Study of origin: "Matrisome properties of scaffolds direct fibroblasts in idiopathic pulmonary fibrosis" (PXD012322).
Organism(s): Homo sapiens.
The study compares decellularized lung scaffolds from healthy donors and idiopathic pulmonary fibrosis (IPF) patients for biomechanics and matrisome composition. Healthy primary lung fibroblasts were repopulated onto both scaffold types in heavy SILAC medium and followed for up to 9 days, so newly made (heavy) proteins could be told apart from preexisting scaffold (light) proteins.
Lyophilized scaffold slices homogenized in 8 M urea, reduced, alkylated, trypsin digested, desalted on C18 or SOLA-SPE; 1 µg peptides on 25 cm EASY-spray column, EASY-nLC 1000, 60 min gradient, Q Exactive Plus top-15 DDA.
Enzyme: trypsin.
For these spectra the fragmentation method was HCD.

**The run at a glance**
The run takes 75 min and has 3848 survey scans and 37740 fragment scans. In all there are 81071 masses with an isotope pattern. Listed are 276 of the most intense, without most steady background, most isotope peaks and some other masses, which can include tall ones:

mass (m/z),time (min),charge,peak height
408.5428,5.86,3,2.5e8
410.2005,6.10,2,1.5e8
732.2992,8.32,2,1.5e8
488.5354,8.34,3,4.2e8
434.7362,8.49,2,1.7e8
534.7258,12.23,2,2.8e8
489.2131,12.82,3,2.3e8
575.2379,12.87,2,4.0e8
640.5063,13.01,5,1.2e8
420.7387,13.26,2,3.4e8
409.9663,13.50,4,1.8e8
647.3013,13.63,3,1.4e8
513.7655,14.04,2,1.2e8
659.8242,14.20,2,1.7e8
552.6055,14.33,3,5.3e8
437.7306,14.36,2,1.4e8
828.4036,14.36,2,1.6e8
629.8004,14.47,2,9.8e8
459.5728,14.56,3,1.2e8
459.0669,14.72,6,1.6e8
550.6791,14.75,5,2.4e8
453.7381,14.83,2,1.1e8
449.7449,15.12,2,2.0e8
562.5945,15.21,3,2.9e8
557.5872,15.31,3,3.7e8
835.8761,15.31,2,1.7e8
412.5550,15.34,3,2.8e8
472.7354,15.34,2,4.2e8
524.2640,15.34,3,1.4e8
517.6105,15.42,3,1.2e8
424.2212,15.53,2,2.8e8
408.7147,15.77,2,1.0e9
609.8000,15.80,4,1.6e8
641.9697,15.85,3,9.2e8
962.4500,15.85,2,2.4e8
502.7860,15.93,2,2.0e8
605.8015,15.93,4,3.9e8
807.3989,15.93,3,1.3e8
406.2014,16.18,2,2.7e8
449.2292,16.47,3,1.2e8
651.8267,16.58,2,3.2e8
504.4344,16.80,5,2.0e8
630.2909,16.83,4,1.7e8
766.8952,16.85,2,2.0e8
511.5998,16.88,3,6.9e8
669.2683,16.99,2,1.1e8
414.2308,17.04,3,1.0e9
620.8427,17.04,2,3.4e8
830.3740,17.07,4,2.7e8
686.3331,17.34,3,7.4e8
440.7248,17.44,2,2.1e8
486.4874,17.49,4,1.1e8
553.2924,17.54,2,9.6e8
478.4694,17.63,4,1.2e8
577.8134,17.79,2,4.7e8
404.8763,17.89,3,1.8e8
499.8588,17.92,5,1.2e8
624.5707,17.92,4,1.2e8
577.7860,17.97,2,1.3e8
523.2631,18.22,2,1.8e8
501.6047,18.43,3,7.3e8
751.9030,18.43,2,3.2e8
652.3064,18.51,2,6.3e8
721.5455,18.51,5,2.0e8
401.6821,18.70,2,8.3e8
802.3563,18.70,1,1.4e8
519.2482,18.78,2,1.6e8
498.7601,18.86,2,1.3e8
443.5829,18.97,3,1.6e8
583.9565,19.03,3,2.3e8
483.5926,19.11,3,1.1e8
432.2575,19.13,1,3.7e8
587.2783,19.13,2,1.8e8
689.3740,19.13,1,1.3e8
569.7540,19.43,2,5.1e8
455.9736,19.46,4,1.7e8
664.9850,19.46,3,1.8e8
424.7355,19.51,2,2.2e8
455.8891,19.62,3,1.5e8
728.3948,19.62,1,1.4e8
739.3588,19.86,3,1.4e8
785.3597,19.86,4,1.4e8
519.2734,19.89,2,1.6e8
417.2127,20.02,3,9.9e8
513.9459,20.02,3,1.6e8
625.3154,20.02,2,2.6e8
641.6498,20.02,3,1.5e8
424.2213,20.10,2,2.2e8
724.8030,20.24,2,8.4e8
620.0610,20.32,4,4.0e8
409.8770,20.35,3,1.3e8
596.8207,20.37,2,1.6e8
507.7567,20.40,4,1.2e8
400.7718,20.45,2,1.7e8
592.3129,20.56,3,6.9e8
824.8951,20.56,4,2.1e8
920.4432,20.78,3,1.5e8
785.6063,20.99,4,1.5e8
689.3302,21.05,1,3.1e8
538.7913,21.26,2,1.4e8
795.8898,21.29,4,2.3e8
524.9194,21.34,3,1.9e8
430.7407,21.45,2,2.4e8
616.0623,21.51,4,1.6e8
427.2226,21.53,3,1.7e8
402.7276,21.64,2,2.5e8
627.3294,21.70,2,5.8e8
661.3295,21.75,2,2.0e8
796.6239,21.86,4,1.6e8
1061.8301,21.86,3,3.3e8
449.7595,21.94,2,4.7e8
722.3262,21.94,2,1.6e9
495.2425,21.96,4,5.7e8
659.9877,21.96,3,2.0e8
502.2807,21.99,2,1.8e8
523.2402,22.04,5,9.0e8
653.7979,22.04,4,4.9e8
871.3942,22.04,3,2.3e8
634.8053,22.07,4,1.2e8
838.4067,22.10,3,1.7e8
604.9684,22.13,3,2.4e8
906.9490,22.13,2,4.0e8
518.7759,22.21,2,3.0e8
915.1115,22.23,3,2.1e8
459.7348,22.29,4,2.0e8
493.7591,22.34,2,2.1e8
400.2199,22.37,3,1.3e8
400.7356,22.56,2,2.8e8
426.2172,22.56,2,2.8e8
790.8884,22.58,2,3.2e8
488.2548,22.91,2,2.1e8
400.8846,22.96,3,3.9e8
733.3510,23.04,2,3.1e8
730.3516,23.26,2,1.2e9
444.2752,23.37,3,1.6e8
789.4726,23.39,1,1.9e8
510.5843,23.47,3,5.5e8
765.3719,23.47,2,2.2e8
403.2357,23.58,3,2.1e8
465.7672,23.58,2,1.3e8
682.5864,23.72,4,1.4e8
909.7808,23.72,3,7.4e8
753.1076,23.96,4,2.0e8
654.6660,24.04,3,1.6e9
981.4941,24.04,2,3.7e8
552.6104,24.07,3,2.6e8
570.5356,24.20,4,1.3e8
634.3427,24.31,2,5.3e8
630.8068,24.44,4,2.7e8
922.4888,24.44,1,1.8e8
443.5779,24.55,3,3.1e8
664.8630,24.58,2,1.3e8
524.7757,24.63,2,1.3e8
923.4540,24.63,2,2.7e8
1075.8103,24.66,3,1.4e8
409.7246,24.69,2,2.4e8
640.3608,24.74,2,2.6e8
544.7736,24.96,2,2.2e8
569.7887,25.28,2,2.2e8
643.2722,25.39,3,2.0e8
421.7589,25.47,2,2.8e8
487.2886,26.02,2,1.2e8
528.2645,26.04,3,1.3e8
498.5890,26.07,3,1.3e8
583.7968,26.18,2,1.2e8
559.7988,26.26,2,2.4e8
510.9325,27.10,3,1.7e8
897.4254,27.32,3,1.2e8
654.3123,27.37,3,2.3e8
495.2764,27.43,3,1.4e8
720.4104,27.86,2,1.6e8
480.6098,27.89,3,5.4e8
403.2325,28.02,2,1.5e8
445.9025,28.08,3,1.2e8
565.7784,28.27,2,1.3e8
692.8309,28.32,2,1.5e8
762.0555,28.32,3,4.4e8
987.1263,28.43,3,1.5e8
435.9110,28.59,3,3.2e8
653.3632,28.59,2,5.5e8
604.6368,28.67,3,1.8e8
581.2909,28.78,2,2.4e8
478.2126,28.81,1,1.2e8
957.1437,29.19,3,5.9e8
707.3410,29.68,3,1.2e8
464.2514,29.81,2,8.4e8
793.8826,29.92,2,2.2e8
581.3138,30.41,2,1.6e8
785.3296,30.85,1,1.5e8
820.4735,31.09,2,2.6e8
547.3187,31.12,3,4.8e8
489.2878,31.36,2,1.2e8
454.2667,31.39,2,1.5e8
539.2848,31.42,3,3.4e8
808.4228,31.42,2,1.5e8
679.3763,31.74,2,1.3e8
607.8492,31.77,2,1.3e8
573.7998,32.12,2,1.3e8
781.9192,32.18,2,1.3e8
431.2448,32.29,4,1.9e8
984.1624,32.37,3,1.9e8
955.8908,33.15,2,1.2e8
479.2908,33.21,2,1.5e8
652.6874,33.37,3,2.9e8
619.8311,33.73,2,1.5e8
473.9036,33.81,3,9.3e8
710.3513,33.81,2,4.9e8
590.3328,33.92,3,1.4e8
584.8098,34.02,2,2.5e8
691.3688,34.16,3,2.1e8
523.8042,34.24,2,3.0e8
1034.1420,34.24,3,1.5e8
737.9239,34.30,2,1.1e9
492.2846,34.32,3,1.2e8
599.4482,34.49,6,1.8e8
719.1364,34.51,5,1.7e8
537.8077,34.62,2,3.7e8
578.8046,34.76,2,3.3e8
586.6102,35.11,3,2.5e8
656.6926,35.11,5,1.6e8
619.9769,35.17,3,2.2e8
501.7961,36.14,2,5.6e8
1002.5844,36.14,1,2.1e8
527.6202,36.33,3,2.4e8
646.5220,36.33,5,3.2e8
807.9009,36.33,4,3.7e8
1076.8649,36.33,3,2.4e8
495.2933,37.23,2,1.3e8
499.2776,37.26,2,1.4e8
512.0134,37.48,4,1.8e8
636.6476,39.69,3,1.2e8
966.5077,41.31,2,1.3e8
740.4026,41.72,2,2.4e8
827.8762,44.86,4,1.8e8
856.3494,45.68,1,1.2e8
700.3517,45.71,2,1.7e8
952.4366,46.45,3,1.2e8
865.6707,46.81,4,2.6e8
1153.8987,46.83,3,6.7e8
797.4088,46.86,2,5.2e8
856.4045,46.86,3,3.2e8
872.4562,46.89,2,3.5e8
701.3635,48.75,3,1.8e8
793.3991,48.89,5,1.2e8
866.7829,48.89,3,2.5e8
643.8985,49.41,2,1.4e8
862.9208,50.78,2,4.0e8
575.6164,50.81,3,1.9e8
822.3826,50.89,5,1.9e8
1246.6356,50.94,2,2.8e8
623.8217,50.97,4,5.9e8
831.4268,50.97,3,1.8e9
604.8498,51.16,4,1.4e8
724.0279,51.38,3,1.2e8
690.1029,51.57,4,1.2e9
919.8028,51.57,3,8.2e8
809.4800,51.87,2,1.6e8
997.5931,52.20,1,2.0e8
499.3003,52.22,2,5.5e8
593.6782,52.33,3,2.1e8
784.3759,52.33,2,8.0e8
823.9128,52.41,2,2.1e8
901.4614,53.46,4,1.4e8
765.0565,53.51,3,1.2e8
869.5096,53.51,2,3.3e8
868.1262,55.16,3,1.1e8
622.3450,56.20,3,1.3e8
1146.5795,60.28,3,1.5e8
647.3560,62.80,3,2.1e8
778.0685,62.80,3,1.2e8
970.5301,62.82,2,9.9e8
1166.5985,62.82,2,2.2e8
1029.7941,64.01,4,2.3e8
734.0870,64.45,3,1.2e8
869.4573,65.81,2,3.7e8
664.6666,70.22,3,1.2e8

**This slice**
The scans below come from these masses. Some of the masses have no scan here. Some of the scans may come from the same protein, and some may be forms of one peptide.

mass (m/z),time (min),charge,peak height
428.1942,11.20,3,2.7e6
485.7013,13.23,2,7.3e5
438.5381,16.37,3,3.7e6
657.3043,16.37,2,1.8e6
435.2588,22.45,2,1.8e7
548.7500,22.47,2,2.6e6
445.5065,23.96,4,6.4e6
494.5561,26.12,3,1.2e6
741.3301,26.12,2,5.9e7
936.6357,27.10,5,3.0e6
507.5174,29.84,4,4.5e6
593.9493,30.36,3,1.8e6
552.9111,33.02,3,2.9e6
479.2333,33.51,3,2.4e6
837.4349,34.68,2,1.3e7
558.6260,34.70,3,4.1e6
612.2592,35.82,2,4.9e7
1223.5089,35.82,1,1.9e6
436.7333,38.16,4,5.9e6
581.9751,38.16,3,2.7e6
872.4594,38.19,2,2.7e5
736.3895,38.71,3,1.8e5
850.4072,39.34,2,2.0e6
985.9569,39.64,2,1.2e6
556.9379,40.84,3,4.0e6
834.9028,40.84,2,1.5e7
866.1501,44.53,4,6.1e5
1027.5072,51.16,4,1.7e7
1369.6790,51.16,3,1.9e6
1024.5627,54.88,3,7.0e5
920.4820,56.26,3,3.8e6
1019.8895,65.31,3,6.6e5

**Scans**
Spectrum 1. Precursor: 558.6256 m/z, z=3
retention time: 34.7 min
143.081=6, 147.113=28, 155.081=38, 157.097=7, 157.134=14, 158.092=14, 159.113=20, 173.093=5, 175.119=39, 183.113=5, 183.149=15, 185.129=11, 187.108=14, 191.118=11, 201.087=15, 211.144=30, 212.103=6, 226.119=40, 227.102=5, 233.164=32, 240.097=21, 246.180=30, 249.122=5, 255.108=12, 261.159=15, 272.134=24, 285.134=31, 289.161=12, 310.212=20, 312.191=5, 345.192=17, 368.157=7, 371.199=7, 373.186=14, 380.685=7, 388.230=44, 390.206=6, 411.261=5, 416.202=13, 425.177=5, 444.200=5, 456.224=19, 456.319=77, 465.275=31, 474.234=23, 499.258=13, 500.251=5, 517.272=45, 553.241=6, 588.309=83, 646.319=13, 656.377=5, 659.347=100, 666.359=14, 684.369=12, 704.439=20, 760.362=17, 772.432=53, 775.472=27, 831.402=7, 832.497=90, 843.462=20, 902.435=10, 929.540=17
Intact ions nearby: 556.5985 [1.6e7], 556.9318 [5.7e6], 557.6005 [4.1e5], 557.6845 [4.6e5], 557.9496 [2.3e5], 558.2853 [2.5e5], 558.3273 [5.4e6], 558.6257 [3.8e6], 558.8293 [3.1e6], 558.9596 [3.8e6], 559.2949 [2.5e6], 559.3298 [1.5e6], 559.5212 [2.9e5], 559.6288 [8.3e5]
Ranked matches:
  FLEQQNAALAAEVNR, firm, 99%
Fragment assignments:
175.119 y1
289.161 y2
388.230 y3
517.272 y4
588.309 y5
659.347 y6
772.432 y7
843.462 y8
261.159 b2
390.206 b3
646.319 b5
760.362 b6
831.402 b7
902.435 b8
158.092 y1-NH3
272.134 y2-NH3
499.258 y4-H2O
500.251 b4-H2O
233.164 a2
143.081 internal-AA
157.134 internal-AL-CO
173.093 internal-AE-CO
185.129 internal-AL
201.087 internal-AE
Probably co-isolated: VSPGAFTPLVK, charge 2, m/z 558.33; its peaks: y1 147.113, b2 187.108, y2 246.180, y4 456.319, y6 704.439, y7 775.472, y8 832.497, y9 929.540

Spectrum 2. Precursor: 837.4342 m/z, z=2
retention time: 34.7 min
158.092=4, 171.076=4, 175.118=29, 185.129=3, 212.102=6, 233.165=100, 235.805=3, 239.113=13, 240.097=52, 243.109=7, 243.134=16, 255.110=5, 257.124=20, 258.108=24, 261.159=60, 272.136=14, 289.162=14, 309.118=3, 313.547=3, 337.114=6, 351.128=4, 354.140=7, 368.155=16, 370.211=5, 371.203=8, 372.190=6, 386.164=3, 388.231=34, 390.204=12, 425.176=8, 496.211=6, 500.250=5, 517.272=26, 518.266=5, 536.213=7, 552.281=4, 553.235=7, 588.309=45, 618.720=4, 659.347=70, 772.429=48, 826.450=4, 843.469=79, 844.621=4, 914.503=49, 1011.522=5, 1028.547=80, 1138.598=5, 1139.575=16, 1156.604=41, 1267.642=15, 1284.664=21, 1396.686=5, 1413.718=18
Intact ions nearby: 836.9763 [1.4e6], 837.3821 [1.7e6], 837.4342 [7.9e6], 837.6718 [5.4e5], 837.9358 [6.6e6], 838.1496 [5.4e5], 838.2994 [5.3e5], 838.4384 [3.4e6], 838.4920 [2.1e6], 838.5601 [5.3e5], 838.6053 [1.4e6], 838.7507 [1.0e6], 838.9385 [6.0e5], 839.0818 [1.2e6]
Same neutral mass as scan 1, in a different charge state and at about the same time. The peaks in common include that scan's y1, y2, y3, y4, y5, y6, y7 and y8.
Ranked matches:
  FLEQQNAALAAEVNR, firm, 99%
Fragment assignments:
175.118 y1
289.162 y2
388.231 y3
517.272 y4
588.309 y5
659.347 y6
772.429 y7
843.469 y8
914.503 y9
1028.547 y10
1156.604 y11
1284.664 y12
1413.718 y13
261.159 b2
390.204 b3
518.266 b4
158.092 y1-NH3
272.136 y2-NH3
371.203 y3-NH3
1011.522 y10-NH3
1138.598 y11-H2O
1267.642 y12-NH3
1396.686 y13-NH3
372.190 b3-H2O
500.250 b4-H2O
1139.575 b11-H2O
233.165 a2
185.129 internal-AL
240.097 internal-EQ-H2O
243.109 internal-QN
243.134 internal-LE
257.124 internal-QQ
258.108 internal-EQ
368.155 internal-EQQ-H2O
370.211 internal-NAAL
386.164 internal-EQQ

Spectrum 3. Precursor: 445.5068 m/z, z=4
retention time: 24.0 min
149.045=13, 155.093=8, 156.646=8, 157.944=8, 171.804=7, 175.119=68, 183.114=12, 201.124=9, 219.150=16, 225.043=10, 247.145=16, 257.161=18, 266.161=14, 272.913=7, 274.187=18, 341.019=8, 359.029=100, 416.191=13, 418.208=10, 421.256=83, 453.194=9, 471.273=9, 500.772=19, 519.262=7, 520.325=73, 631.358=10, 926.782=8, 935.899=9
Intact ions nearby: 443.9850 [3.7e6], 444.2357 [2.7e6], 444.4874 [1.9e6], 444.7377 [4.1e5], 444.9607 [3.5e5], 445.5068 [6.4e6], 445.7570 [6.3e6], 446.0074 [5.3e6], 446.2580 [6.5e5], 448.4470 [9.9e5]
Ranked matches:
  HKVTGLHSGTLQVFVR, good, 90%
Fragment assignments:
175.119 y1
274.187 y2
421.256 y3
520.325 y4
266.161 b2
257.161 y2-NH3
631.358 y5-NH3
500.772 b10-H2O^2+
183.114 internal-VT-H2O
201.124 internal-VT
219.150 internal-VF-CO
247.145 internal-VF

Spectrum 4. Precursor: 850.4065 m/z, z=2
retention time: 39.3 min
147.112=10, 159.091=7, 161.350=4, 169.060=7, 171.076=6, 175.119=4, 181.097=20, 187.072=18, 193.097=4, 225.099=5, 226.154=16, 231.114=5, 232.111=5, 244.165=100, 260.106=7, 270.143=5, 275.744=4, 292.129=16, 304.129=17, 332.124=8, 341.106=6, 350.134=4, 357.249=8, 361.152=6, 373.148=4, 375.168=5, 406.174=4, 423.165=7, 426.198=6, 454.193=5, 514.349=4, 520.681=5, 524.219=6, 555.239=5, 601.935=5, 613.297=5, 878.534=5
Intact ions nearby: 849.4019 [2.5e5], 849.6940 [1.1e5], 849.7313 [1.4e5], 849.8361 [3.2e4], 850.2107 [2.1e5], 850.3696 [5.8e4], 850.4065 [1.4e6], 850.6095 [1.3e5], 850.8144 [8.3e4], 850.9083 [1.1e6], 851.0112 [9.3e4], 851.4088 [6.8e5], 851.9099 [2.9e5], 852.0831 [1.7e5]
Ranked matches:
  EGYQGDGLTC[+57.0215]VYIPK, good, 90%
Fragment assignments:
147.112 y1
244.165 y2
357.249 y3
187.072 b2
350.134 b3
226.154 y2-H2O
169.060 b2-H2O
332.124 b3-H2O
232.111 internal-C[+57.0215]V-CO
260.106 internal-C[+57.0215]V
292.129 internal-YQ
361.152 internal-TC[+57.0215]V
375.168 internal-LTC[+57.0215]
406.174 internal-GYQG
524.219 internal-TC[+57.0215]VY

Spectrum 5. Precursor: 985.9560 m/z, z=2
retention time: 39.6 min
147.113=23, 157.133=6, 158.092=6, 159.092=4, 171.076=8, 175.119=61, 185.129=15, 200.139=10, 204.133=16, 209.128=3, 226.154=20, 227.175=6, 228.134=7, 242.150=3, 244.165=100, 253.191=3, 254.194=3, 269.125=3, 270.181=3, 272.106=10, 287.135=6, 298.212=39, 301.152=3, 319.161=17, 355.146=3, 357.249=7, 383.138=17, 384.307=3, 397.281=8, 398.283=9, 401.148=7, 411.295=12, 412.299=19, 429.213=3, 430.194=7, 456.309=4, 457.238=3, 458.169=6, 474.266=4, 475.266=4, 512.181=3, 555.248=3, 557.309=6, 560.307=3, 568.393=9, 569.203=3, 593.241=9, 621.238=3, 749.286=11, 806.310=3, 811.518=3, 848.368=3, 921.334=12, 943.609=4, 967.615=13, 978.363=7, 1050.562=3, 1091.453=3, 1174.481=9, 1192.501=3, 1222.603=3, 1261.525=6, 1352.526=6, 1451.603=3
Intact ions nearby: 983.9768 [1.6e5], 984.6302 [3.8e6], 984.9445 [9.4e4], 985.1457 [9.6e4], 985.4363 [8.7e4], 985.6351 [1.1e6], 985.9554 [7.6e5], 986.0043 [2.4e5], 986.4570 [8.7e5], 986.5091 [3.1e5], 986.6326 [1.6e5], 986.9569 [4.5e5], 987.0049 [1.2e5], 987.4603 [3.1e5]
Against scan 4, the neutral mass is about 271.10 Da heavier. Recurring here: scan 4's y1, y2 and y3. Moved by the same mass: that scan's b2 to 458.169 (b4 here), b3 to 621.238 (b5 here).
Ranked matches:
  C[+39.9949]KEGYQGDGLTC[+57.0215]VYIPK, fair, 75%
Fragment assignments:
147.113 y1
244.165 y2
357.249 y3
1050.562 y9
1222.603 y11
272.106 b2
401.148 b3
458.169 b4
621.238 b5
749.286 b6
806.310 b7
921.334 b8
978.363 b9
1091.453 b10
1192.501 b11
1352.526 b12
1451.603 b13
226.154 y2-H2O
383.138 b3-H2O
1174.481 b11-H2O
593.241 a5

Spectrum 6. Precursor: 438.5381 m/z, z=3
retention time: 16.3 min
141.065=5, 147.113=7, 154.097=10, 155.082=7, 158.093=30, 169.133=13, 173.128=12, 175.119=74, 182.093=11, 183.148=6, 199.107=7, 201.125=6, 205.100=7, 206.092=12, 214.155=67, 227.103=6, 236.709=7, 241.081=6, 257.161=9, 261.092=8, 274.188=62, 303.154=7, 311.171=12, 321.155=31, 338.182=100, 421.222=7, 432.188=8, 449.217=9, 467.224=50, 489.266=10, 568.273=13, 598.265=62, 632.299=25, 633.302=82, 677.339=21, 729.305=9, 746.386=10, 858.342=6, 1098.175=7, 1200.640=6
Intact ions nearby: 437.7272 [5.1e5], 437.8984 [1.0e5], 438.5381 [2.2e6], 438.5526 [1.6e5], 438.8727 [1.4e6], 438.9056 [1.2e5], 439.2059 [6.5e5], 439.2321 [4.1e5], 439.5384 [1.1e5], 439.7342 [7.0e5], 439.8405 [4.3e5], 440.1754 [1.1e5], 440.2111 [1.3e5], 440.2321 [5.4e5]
Ranked matches:
  QAKQEMMEYR, firm, 99%
Fragment assignments:
175.119 y1
338.182 y2
467.224 y3
598.265 y4
729.305 y5
858.342 y6
158.093 y1-NH3
321.155 y2-NH3
449.217 y3-H2O
182.093 b2-H2O
311.171 b3-NH3
568.273 b5-NH3
257.161 internal-KQ
261.092 internal-EM

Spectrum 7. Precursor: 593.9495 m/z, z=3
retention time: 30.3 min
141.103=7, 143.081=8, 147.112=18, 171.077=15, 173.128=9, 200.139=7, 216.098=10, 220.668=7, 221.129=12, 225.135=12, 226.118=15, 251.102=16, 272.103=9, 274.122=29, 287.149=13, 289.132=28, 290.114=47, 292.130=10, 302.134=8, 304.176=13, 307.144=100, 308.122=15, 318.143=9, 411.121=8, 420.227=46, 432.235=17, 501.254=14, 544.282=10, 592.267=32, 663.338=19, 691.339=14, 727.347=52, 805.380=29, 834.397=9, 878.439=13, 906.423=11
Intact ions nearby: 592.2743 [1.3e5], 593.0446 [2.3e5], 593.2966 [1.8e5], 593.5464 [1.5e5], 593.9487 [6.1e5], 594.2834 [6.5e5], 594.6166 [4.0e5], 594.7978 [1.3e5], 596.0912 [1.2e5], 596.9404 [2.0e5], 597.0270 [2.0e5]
Ranked matches:
  FRQC[+57.0215]VNTFGSYIC[+57.0215]K, firm, 99%
Fragment assignments:
147.112 y1
307.144 y2
420.227 y3
727.347 y6
304.176 b2
432.235 b3
592.267 b4
691.339 b5
805.380 b6
906.423 b7
289.132 y2-H2O
290.114 y2-NH3
287.149 b2-NH3
663.338 a5
216.098 internal-NT
251.102 internal-SY
274.122 internal-IC[+57.0215]
292.130 internal-FGS
308.122 internal-GSY

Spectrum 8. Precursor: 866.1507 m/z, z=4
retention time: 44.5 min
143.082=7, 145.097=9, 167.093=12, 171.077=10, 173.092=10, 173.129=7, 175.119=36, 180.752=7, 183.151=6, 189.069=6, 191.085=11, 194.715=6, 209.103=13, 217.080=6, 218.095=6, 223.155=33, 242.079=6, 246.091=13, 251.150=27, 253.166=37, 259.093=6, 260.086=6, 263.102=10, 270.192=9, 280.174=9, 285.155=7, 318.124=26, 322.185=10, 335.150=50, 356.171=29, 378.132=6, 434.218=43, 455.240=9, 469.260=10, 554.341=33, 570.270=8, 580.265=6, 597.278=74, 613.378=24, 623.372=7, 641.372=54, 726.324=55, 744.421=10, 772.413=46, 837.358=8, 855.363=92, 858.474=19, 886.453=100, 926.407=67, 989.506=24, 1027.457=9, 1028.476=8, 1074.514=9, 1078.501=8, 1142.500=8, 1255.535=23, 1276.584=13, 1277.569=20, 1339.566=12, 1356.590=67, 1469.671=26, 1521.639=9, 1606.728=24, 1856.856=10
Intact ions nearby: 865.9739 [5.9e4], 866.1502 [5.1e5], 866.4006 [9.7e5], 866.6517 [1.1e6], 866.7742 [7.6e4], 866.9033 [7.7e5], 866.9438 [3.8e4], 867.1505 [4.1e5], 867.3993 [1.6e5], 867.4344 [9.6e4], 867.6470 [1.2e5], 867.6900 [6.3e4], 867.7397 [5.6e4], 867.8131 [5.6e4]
Ranked matches:
  IRVGQSMNMGSDFDVFAHITNNTAEEYVC[+57.0215]R, firm, 99%
Fragment assignments:
175.119 y1
335.150 y2
434.218 y3
597.278 y4
726.324 y5
855.363 y6
926.407 y7
1027.457 y8
1255.535 y10
1356.590 y11
1469.671 y12
1606.728 y13
270.192 b2
554.341 b5
641.372 b6
772.413 b7
886.453 b8
1074.514 b10
1276.584 b12
318.124 y2-NH3
837.358 y6-H2O
1339.566 y11-NH3
1142.500 y19-NH3^2+
253.166 b2-NH3
1521.639 b14-NH3
613.378 a6
744.421 a7
145.097 internal-TA-CO
173.092 internal-TA
189.069 internal-MG
209.103 internal-AH
218.095 internal-MN-CO
223.155 internal-HI-CO
242.079 internal-GSD-H2O
246.091 internal-MN
251.150 internal-HI
259.093 internal-EE
260.086 internal-GSD
263.102 internal-DF
285.155 internal-VGQ
322.185 internal-AHI
356.171 internal-FAH
378.132 internal-DFD
455.240 internal-VFAH
469.260 internal-FAHI

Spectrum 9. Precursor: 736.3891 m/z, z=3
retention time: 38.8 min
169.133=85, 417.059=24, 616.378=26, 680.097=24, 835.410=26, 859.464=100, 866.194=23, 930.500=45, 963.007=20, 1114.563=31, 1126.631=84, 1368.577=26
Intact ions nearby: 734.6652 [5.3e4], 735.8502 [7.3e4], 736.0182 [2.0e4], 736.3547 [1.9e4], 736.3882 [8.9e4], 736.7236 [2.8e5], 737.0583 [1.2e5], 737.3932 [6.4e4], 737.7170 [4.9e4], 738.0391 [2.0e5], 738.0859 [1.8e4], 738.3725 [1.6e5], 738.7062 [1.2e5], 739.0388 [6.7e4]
Ranked matches:
  AFTKN[+0.9840]GSGAVFPVAGADVQTLR, tentative, 60%
Fragment assignments:
616.378 y5
859.464 y8
930.500 y9
1126.631 y11

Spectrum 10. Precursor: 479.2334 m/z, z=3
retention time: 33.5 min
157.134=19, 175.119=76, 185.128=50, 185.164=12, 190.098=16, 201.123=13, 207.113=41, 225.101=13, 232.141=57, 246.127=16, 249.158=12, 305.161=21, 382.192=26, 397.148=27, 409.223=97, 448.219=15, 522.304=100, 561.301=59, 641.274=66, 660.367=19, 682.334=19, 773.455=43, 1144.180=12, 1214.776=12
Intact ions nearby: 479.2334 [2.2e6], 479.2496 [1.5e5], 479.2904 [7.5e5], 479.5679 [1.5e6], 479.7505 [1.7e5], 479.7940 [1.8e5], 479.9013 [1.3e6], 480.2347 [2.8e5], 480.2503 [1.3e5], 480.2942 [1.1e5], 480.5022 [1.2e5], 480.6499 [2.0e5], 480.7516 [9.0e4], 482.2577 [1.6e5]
Ranked matches:
  LMHSGDLC[+57.0215]LSFR, firm, 99%
Fragment assignments:
175.119 y1
409.223 y3
522.304 y4
682.334 y5
382.192 b3
641.274 b6
305.161 y2-NH3
201.123 internal-LS
225.101 internal-HS
397.148 internal-HSGD
Probably co-isolated: IALVITDGR, charge 2, m/z 479.29; its peaks: b2 185.128, y2 232.141, y4 448.219, y5 561.301, y6 660.367, y7 773.455

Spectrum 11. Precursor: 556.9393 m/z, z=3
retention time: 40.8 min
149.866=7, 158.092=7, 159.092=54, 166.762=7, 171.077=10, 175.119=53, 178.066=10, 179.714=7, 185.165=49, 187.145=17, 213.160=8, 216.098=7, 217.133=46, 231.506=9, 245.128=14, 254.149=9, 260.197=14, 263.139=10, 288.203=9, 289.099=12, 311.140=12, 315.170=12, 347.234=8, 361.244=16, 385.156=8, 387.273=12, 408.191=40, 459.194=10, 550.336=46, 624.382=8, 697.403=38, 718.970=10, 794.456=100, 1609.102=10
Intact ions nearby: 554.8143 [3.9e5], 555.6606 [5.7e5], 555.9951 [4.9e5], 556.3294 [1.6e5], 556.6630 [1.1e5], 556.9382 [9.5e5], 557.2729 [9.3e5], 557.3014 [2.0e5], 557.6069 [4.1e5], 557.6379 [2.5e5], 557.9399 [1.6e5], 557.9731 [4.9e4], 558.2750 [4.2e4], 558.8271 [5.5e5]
Ranked matches:
  QSWGQC[+57.0215]QPFYVLR, firm, 99%
Fragment assignments:
175.119 y1
288.203 y2
387.273 y3
550.336 y4
697.403 y5
794.456 y6
216.098 b2
459.194 b4
158.092 y1-NH3
185.165 internal-VL-CO
213.160 internal-VL
217.133 internal-PF-CO
245.128 internal-PF
263.139 internal-YV
289.099 internal-QC[+57.0215]
311.140 internal-FY
408.191 internal-PFY
159.092 imm. W

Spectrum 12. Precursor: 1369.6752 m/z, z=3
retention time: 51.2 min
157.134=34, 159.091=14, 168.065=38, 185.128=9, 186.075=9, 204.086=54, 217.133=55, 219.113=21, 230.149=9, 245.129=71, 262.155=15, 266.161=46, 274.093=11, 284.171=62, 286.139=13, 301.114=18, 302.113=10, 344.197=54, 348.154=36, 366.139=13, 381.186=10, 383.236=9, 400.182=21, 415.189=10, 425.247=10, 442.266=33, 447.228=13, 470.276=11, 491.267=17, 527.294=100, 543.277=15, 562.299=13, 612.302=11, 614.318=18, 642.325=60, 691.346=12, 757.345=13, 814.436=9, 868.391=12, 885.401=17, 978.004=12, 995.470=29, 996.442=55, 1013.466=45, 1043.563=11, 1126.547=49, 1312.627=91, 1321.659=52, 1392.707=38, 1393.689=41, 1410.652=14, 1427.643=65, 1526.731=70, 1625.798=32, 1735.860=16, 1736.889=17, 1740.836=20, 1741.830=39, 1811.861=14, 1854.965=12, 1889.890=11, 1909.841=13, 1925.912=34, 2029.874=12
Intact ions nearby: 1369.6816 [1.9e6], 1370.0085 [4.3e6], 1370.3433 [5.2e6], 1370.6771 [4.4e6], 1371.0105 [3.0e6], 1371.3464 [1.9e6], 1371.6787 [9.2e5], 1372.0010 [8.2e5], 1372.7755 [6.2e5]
Ranked matches:
  AIKEGDLSTKYDAPFVFAEVNADVVDWIQQDDGSVHK, firm, 99%
Fragment assignments:
284.171 y2
383.236 y3
470.276 y4
527.294 y5
642.325 y6
757.345 y7
885.401 y8
1013.466 y9
1126.547 y10
1312.627 y11
1427.643 y12
1526.731 y13
1625.798 y14
1740.836 y15
1811.861 y16
1925.912 y17
1393.689 y25^2+
185.128 b2
442.266 b4
614.318 b6
814.436 b8
1043.563 b10
1321.659 b12
1392.707 b13
1735.860 b16
266.161 y2-H2O
868.391 y8-NH3
995.470 y9-H2O
996.442 y9-NH3
1410.652 y12-NH3
425.247 b4-NH3
157.134 a2
217.133 internal-PF-CO
219.113 internal-FA
230.149 internal-TK
245.129 internal-PF
286.139 internal-GDL
301.114 internal-NAD
302.113 internal-DW
344.197 internal-PFV
348.154 internal-FAE
381.186 internal-GSVH
400.182 internal-VNAD
491.267 internal-PFVF
562.299 internal-PFVFA
691.346 internal-PFVFAE
159.091 imm. W
1741.830 y15 isotope

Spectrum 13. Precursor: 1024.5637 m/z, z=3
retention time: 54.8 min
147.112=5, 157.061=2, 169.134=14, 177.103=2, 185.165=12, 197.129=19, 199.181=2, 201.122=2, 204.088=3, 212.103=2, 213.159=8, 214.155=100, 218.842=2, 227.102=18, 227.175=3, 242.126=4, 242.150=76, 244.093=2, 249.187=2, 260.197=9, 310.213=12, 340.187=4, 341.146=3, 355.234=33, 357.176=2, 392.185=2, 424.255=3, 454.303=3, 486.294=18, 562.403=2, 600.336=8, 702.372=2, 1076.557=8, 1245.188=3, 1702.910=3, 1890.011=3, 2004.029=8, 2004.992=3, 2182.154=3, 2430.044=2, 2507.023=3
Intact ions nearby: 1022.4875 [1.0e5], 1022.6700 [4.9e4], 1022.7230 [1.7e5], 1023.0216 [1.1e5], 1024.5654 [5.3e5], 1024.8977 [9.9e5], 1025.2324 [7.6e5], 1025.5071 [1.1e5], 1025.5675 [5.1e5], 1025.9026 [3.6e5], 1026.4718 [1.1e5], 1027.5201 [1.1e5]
Ranked matches:
  [+57.0215]-ALLVEPVINSYLLAERDLYLENPEIK, tentative, 40%
Fragment assignments:
147.112 y1
260.197 y2
486.294 y4
600.336 y5
1702.910 y14
242.150 b2
355.234 b3
454.303 b4
214.155 a2
169.134 internal-PV-CO
185.165 internal-LV-CO
197.129 internal-PV
199.181 internal-LL-CO
212.103 internal-NP
213.159 internal-LV
227.102 internal-EP
227.175 internal-LL
244.093 internal-EN
310.213 internal-PVI
340.187 internal-PEI
341.146 internal-ENP
357.176 internal-LEN
424.255 internal-PVIN

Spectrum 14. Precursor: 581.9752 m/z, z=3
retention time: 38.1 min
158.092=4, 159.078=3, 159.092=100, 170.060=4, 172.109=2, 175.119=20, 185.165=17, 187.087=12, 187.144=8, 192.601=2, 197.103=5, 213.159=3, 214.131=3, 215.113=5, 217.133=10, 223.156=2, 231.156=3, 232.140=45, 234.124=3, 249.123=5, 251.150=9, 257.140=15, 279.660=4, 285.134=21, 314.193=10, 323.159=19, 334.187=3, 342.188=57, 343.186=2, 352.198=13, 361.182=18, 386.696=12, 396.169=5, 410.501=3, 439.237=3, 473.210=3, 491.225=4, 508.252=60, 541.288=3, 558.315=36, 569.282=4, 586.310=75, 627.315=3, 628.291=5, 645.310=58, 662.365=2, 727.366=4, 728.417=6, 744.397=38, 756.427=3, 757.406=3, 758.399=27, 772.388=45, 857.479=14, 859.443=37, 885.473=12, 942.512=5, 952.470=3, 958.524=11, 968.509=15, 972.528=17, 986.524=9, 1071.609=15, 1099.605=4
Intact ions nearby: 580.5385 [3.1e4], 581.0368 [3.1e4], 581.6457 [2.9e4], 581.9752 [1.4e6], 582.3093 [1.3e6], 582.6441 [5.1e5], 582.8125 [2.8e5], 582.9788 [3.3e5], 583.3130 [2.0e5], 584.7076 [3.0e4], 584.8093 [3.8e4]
Ranked matches:
  RGQPFWLTLHFEGR, firm, 99%
Fragment assignments:
175.119 y1
232.140 y2
361.182 y3
508.252 y4
645.310 y5
323.159 y5^2+
758.399 y6
859.443 y7
972.528 y8
214.131 b2
342.188 b3
439.237 b4
586.310 b5
772.388 b6
386.696 b6^2+
885.473 b7
986.524 b8
1099.605 b9
158.092 y1-NH3
215.113 y2-NH3
491.225 y4-NH3
197.103 b2-NH3
569.282 b5-NH3
968.509 b8-H2O
314.193 a3
558.315 a5
744.397 a6
857.479 a7
958.524 a8
1071.609 a9
223.156 internal-LH-CO
251.150 internal-LH
257.140 internal-HF-CO
285.134 internal-HF
334.187 internal-TLH-H2O
352.198 internal-TLH
159.092 imm. W

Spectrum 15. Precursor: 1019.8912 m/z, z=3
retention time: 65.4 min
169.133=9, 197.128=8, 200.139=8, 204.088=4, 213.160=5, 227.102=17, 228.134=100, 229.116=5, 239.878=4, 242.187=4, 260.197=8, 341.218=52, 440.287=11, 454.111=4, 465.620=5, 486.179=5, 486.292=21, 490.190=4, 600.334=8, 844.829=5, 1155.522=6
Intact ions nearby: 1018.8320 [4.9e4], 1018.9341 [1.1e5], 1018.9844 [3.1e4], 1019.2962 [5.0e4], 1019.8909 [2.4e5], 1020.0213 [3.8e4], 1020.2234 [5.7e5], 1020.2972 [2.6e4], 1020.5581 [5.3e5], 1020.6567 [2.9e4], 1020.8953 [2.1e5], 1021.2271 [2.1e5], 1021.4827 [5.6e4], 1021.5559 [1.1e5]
Ranked matches:
  [+43.0058]-ALLVEPVINSYLLAERDLYLENPEIK, tentative, 40%
Fragment assignments:
260.197 y2
486.292 y4
600.334 y5
228.134 b2
341.218 b3
440.287 b4
242.187 y2-H2O
200.139 a2
169.133 internal-PV-CO
197.128 internal-PV
213.160 internal-LV
227.102 internal-EP
229.116 internal-VE

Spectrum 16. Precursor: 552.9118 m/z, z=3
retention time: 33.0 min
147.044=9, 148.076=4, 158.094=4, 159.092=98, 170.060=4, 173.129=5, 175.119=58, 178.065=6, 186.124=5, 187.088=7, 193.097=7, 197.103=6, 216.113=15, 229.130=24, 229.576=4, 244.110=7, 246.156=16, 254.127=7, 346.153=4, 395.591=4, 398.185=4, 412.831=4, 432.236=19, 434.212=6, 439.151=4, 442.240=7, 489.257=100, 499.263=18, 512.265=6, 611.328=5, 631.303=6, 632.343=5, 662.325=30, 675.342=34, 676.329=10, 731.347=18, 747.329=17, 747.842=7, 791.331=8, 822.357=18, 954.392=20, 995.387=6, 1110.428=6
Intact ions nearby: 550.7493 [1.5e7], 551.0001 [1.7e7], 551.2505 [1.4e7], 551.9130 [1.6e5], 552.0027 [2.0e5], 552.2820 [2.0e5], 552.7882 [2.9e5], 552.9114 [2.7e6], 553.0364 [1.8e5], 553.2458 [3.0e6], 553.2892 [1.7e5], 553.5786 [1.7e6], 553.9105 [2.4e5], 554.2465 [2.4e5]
Ranked matches:
  YGGRIDC[+57.0215]C[+57.0215]WGWAR, firm, 99%
Fragment assignments:
175.119 y1
246.156 y2
432.236 y3
489.257 y4
675.342 y5
1110.428 y8
747.329 y12^2+
434.212 b4
662.325 b6
822.357 b7
158.094 y1-NH3
229.130 y2-NH3
193.097 a2
216.113 internal-WG-CO
244.110 internal-WG
442.240 internal-GRID
159.092 imm. W

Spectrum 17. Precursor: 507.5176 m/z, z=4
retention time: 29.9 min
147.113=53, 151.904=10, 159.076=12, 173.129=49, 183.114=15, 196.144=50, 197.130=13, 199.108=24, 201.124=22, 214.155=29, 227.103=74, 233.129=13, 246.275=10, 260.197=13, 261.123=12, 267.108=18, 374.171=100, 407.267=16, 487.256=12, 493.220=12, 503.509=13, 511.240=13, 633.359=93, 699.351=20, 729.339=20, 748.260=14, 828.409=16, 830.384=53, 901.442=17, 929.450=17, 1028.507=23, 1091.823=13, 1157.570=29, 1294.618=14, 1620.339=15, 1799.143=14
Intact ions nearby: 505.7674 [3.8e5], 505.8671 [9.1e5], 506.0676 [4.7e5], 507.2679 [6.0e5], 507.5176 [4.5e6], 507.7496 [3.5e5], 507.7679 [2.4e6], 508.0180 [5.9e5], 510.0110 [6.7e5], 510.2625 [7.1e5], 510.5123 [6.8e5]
Ranked matches: none found

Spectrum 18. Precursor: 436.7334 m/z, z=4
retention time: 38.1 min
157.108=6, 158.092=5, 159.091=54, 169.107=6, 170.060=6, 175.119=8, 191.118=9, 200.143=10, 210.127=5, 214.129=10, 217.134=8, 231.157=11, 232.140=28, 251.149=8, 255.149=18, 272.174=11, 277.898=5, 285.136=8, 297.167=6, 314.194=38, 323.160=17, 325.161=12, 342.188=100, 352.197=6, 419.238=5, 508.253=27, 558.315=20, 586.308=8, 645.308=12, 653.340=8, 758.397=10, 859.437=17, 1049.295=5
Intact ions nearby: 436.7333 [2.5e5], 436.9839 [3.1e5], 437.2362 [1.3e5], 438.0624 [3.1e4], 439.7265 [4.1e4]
Same neutral mass as scan 14, in a different charge state and at about the same time. Recurring here: that scan's b5, y1, y2, y4, y5, y5^2+, y6 and y7.
Ranked matches:
  RGQPFWLTLHFEGR, firm, 99%
Fragment assignments:
175.119 y1
232.140 y2
508.253 y4
645.308 y5
323.160 y5^2+
758.397 y6
859.437 y7
653.340 y10^2+
214.129 b2
342.188 b3
586.308 b5
157.108 y1-H2O
158.092 y1-NH3
325.161 b3-NH3
314.194 a3
558.315 a5
251.149 internal-LH
285.136 internal-HF
352.197 internal-TLH
159.091 imm. W

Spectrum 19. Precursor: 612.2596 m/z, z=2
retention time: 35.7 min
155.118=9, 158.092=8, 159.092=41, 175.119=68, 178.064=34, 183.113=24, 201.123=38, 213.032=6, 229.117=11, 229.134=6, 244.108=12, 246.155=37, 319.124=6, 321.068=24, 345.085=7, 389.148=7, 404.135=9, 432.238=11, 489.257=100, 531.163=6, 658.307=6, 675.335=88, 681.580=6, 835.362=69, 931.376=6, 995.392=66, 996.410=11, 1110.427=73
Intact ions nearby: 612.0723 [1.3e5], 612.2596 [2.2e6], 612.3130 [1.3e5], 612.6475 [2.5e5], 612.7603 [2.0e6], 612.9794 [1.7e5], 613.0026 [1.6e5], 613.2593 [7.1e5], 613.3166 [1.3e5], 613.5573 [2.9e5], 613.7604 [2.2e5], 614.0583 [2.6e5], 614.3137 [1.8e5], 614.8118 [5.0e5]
Against scan 16, the neutral mass is about 433.21 Da lighter. Recurring here: scan 16's y1, y2, y3, y4, y5 and y8. Shifted by that mass: that scan's b6 to 229.117 (b2 here), b7 to 389.148 (b3 here).
Ranked matches:
  IDC[+57.0215]C[+57.0215]WGWAR, firm, 99%
Fragment assignments:
175.119 y1
246.155 y2
432.238 y3
489.257 y4
675.335 y5
835.362 y6
995.392 y7
1110.427 y8
229.117 b2
389.148 b3
158.092 y1-NH3
229.134 y2-NH3
658.307 y5-NH3
531.163 b4-H2O
201.123 a2
244.108 internal-WG
321.068 internal-C[+57.0215]C[+57.0215]
404.135 internal-C[+57.0215]WG
159.092 imm. W

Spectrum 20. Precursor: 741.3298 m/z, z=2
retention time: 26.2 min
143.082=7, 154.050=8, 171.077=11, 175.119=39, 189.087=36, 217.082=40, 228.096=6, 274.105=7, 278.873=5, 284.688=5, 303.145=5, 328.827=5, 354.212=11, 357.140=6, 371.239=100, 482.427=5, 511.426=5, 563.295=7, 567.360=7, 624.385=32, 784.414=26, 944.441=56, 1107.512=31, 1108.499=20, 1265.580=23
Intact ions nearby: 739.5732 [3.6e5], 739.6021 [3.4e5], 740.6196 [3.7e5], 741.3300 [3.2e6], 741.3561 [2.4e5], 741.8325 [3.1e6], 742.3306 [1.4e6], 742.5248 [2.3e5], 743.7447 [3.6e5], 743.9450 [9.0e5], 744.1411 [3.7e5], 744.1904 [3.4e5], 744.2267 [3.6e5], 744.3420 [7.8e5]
Ranked matches:
  SEGTYC[+57.0215]C[+57.0215]GPVPVR, firm, 99%
Fragment assignments:
175.119 y1
371.239 y3
567.360 y5
624.385 y6
784.414 y7
944.441 y8
1107.512 y9
1265.580 y11
217.082 b2
274.105 b3
354.212 y3-NH3
357.140 b4-H2O
189.087 a2

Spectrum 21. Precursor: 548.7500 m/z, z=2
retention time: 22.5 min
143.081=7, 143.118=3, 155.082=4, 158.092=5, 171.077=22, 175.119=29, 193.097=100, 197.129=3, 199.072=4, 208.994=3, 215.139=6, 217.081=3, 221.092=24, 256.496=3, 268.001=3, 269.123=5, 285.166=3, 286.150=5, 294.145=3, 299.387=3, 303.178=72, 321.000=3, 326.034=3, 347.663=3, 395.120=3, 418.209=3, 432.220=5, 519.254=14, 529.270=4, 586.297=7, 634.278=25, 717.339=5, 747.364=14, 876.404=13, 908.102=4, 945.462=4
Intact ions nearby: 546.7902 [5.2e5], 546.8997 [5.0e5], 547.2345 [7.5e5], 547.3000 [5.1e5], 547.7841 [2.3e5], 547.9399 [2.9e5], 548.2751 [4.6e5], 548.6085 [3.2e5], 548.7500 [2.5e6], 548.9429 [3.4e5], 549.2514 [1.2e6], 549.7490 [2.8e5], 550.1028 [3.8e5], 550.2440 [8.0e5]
Ranked matches:
  GYELDTDQR, firm, 99%
Fragment assignments:
175.119 y1
303.178 y2
418.209 y3
519.254 y4
634.278 y5
747.364 y6
876.404 y7
221.092 b2
158.092 y1-NH3
285.166 y2-H2O
286.150 y2-NH3
193.097 a2
199.072 internal-DT-H2O
217.081 internal-DT

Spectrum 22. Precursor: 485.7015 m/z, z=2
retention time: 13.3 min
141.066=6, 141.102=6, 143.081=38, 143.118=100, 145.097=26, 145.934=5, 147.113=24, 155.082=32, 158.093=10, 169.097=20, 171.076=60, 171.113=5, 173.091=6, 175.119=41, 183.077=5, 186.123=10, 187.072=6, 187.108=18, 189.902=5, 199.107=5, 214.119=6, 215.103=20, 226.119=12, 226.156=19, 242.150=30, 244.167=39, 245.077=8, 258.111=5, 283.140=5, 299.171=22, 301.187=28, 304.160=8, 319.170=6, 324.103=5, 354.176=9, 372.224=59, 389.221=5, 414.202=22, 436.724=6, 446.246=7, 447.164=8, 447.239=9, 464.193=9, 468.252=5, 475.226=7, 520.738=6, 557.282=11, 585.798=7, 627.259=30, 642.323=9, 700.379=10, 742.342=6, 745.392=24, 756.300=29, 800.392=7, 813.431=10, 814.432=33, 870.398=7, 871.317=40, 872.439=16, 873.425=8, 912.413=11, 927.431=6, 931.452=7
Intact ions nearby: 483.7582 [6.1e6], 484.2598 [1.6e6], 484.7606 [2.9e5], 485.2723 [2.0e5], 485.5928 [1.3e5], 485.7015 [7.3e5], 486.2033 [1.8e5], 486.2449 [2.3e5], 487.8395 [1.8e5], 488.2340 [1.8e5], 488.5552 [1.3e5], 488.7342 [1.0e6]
Ranked matches:
  VDEYC[+57.0215]ER, firm, 99%
Fragment assignments:
175.119 y1
304.160 y2
464.193 y3
627.259 y4
756.300 y5
871.317 y6
215.103 b2
158.093 y1-NH3
447.164 y3-NH3
187.108 a2

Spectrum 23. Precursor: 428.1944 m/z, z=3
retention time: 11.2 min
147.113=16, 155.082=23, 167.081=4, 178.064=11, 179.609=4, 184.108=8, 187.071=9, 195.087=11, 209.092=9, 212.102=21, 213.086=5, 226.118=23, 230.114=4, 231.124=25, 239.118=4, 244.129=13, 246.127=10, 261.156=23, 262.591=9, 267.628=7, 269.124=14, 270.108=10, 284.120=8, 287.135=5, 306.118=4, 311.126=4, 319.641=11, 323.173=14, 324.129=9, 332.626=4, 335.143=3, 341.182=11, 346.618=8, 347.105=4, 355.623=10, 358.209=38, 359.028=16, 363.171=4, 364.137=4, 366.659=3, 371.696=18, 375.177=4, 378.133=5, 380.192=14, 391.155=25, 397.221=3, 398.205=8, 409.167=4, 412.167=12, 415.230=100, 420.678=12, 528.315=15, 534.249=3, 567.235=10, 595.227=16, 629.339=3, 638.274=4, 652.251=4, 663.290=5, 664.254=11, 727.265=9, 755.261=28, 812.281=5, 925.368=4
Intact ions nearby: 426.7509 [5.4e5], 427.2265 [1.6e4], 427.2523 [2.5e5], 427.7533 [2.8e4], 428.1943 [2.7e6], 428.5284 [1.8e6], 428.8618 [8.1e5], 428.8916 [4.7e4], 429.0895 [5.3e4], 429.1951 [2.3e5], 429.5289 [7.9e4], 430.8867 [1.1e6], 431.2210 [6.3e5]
Ranked matches:
  C[+39.9949]KHGEC[+57.0215]IGPNK, fair, 70%
Fragment assignments:
147.113 y1
261.156 y2
358.209 y3
179.609 y3^2+
415.230 y4
528.315 y5
409.167 b3
595.227 b5
755.261 b6
378.133 b6^2+
925.368 b8
244.129 y2-NH3
341.182 y3-NH3
397.221 y4-H2O
398.205 y4-NH3
391.155 b3-H2O
567.235 a5
727.265 a6
155.082 internal-GP
184.108 internal-PN-CO
187.071 internal-GE
195.087 internal-HG
212.102 internal-PN
269.124 internal-GPN
306.118 internal-HGE-H2O
324.129 internal-HGE
347.105 internal-GEC[+57.0215]

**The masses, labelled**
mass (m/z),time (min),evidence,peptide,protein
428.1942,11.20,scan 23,C[+39.9949]KHGEC[+57.0215]IGPNK (uncertain),"NPNT, if the peptide is right"
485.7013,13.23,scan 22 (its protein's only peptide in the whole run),VDEYC[+57.0215]ER,SEMA3G (rests on one peptide)
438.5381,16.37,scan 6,QAKQEMMEYR,DES
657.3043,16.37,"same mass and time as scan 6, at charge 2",QAKQEMMEYR,DES
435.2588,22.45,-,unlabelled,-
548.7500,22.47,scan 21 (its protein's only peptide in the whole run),GYELDTDQR,MEGF6 (rests on one peptide)
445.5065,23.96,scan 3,HKVTGLHSGTLQVFVR,NPNT
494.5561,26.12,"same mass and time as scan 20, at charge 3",SEGTYC[+57.0215]C[+57.0215]GPVPVR,TGM2
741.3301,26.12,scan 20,SEGTYC[+57.0215]C[+57.0215]GPVPVR,TGM2
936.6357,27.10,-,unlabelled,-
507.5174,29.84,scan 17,unlabelled,-
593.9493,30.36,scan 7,FRQC[+57.0215]VNTFGSYIC[+57.0215]K,NPNT
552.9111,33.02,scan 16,YGGRIDC[+57.0215]C[+57.0215]WGWAR,NPNT
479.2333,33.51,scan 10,LMHSGDLC[+57.0215]LSFR,NPNT
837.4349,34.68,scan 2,FLEQQNAALAAEVNR,DES
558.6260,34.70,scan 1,FLEQQNAALAAEVNR,DES
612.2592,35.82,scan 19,IDC[+57.0215]C[+57.0215]WGWAR,NPNT
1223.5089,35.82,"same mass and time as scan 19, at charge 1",IDC[+57.0215]C[+57.0215]WGWAR,NPNT
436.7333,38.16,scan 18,RGQPFWLTLHFEGR,TGM2
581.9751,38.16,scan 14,RGQPFWLTLHFEGR,TGM2
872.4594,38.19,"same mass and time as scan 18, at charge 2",RGQPFWLTLHFEGR,TGM2
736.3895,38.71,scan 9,AFTKN[+0.9840]GSGAVFPVAGADVQTLR (uncertain),"QSOX1, if the peptide is right"
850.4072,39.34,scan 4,EGYQGDGLTC[+57.0215]VYIPK,NPNT
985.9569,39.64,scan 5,C[+39.9949]KEGYQGDGLTC[+57.0215]VYIPK (uncertain),"NPNT, if the peptide is right"
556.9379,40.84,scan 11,QSWGQC[+57.0215]QPFYVLR,a variant or close relative of NPNT
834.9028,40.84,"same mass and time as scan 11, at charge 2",QSWGQC[+57.0215]QPFYVLR,a variant or close relative of NPNT
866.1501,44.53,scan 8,IRVGQSMNMGSDFDVFAHITNNTAEEYVC[+57.0215]R,TGM2
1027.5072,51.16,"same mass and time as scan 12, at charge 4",AIKEGDLSTKYDAPFVFAEVNADVVDWIQQDDGSVHK,TGM2
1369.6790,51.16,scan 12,AIKEGDLSTKYDAPFVFAEVNADVVDWIQQDDGSVHK,TGM2
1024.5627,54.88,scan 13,[+57.0215]-ALLVEPVINSYLLAERDLYLENPEIK (only a guess),"TGM2, if the peptide is right"
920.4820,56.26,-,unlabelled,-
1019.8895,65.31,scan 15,[+43.0058]-ALLVEPVINSYLLAERDLYLENPEIK (only a guess),"TGM2, if the peptide is right"

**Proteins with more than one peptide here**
- Scans 1, 2 and 6: 2 peptides of Desmin (DES, P17661). These scans cover residues 128-142 and 316-325 of its 470 residues.
- Scans 3, 4, 7, 10, 11, 16 and 19: 7 peptides of Nephronectin (NPNT, Q6UXI9) or of its close relatives. Scans 5 and 23 may belong here too.
- Scans 8, 12, 14, 18 and 20: 4 peptides of Protein-glutamine gamma-glutamyltransferase 2 (TGM2, P21980). These scans cover residues 35-48, 365-414 and 477-506 of its 687 residues. Scans 13 and 15 may belong here too.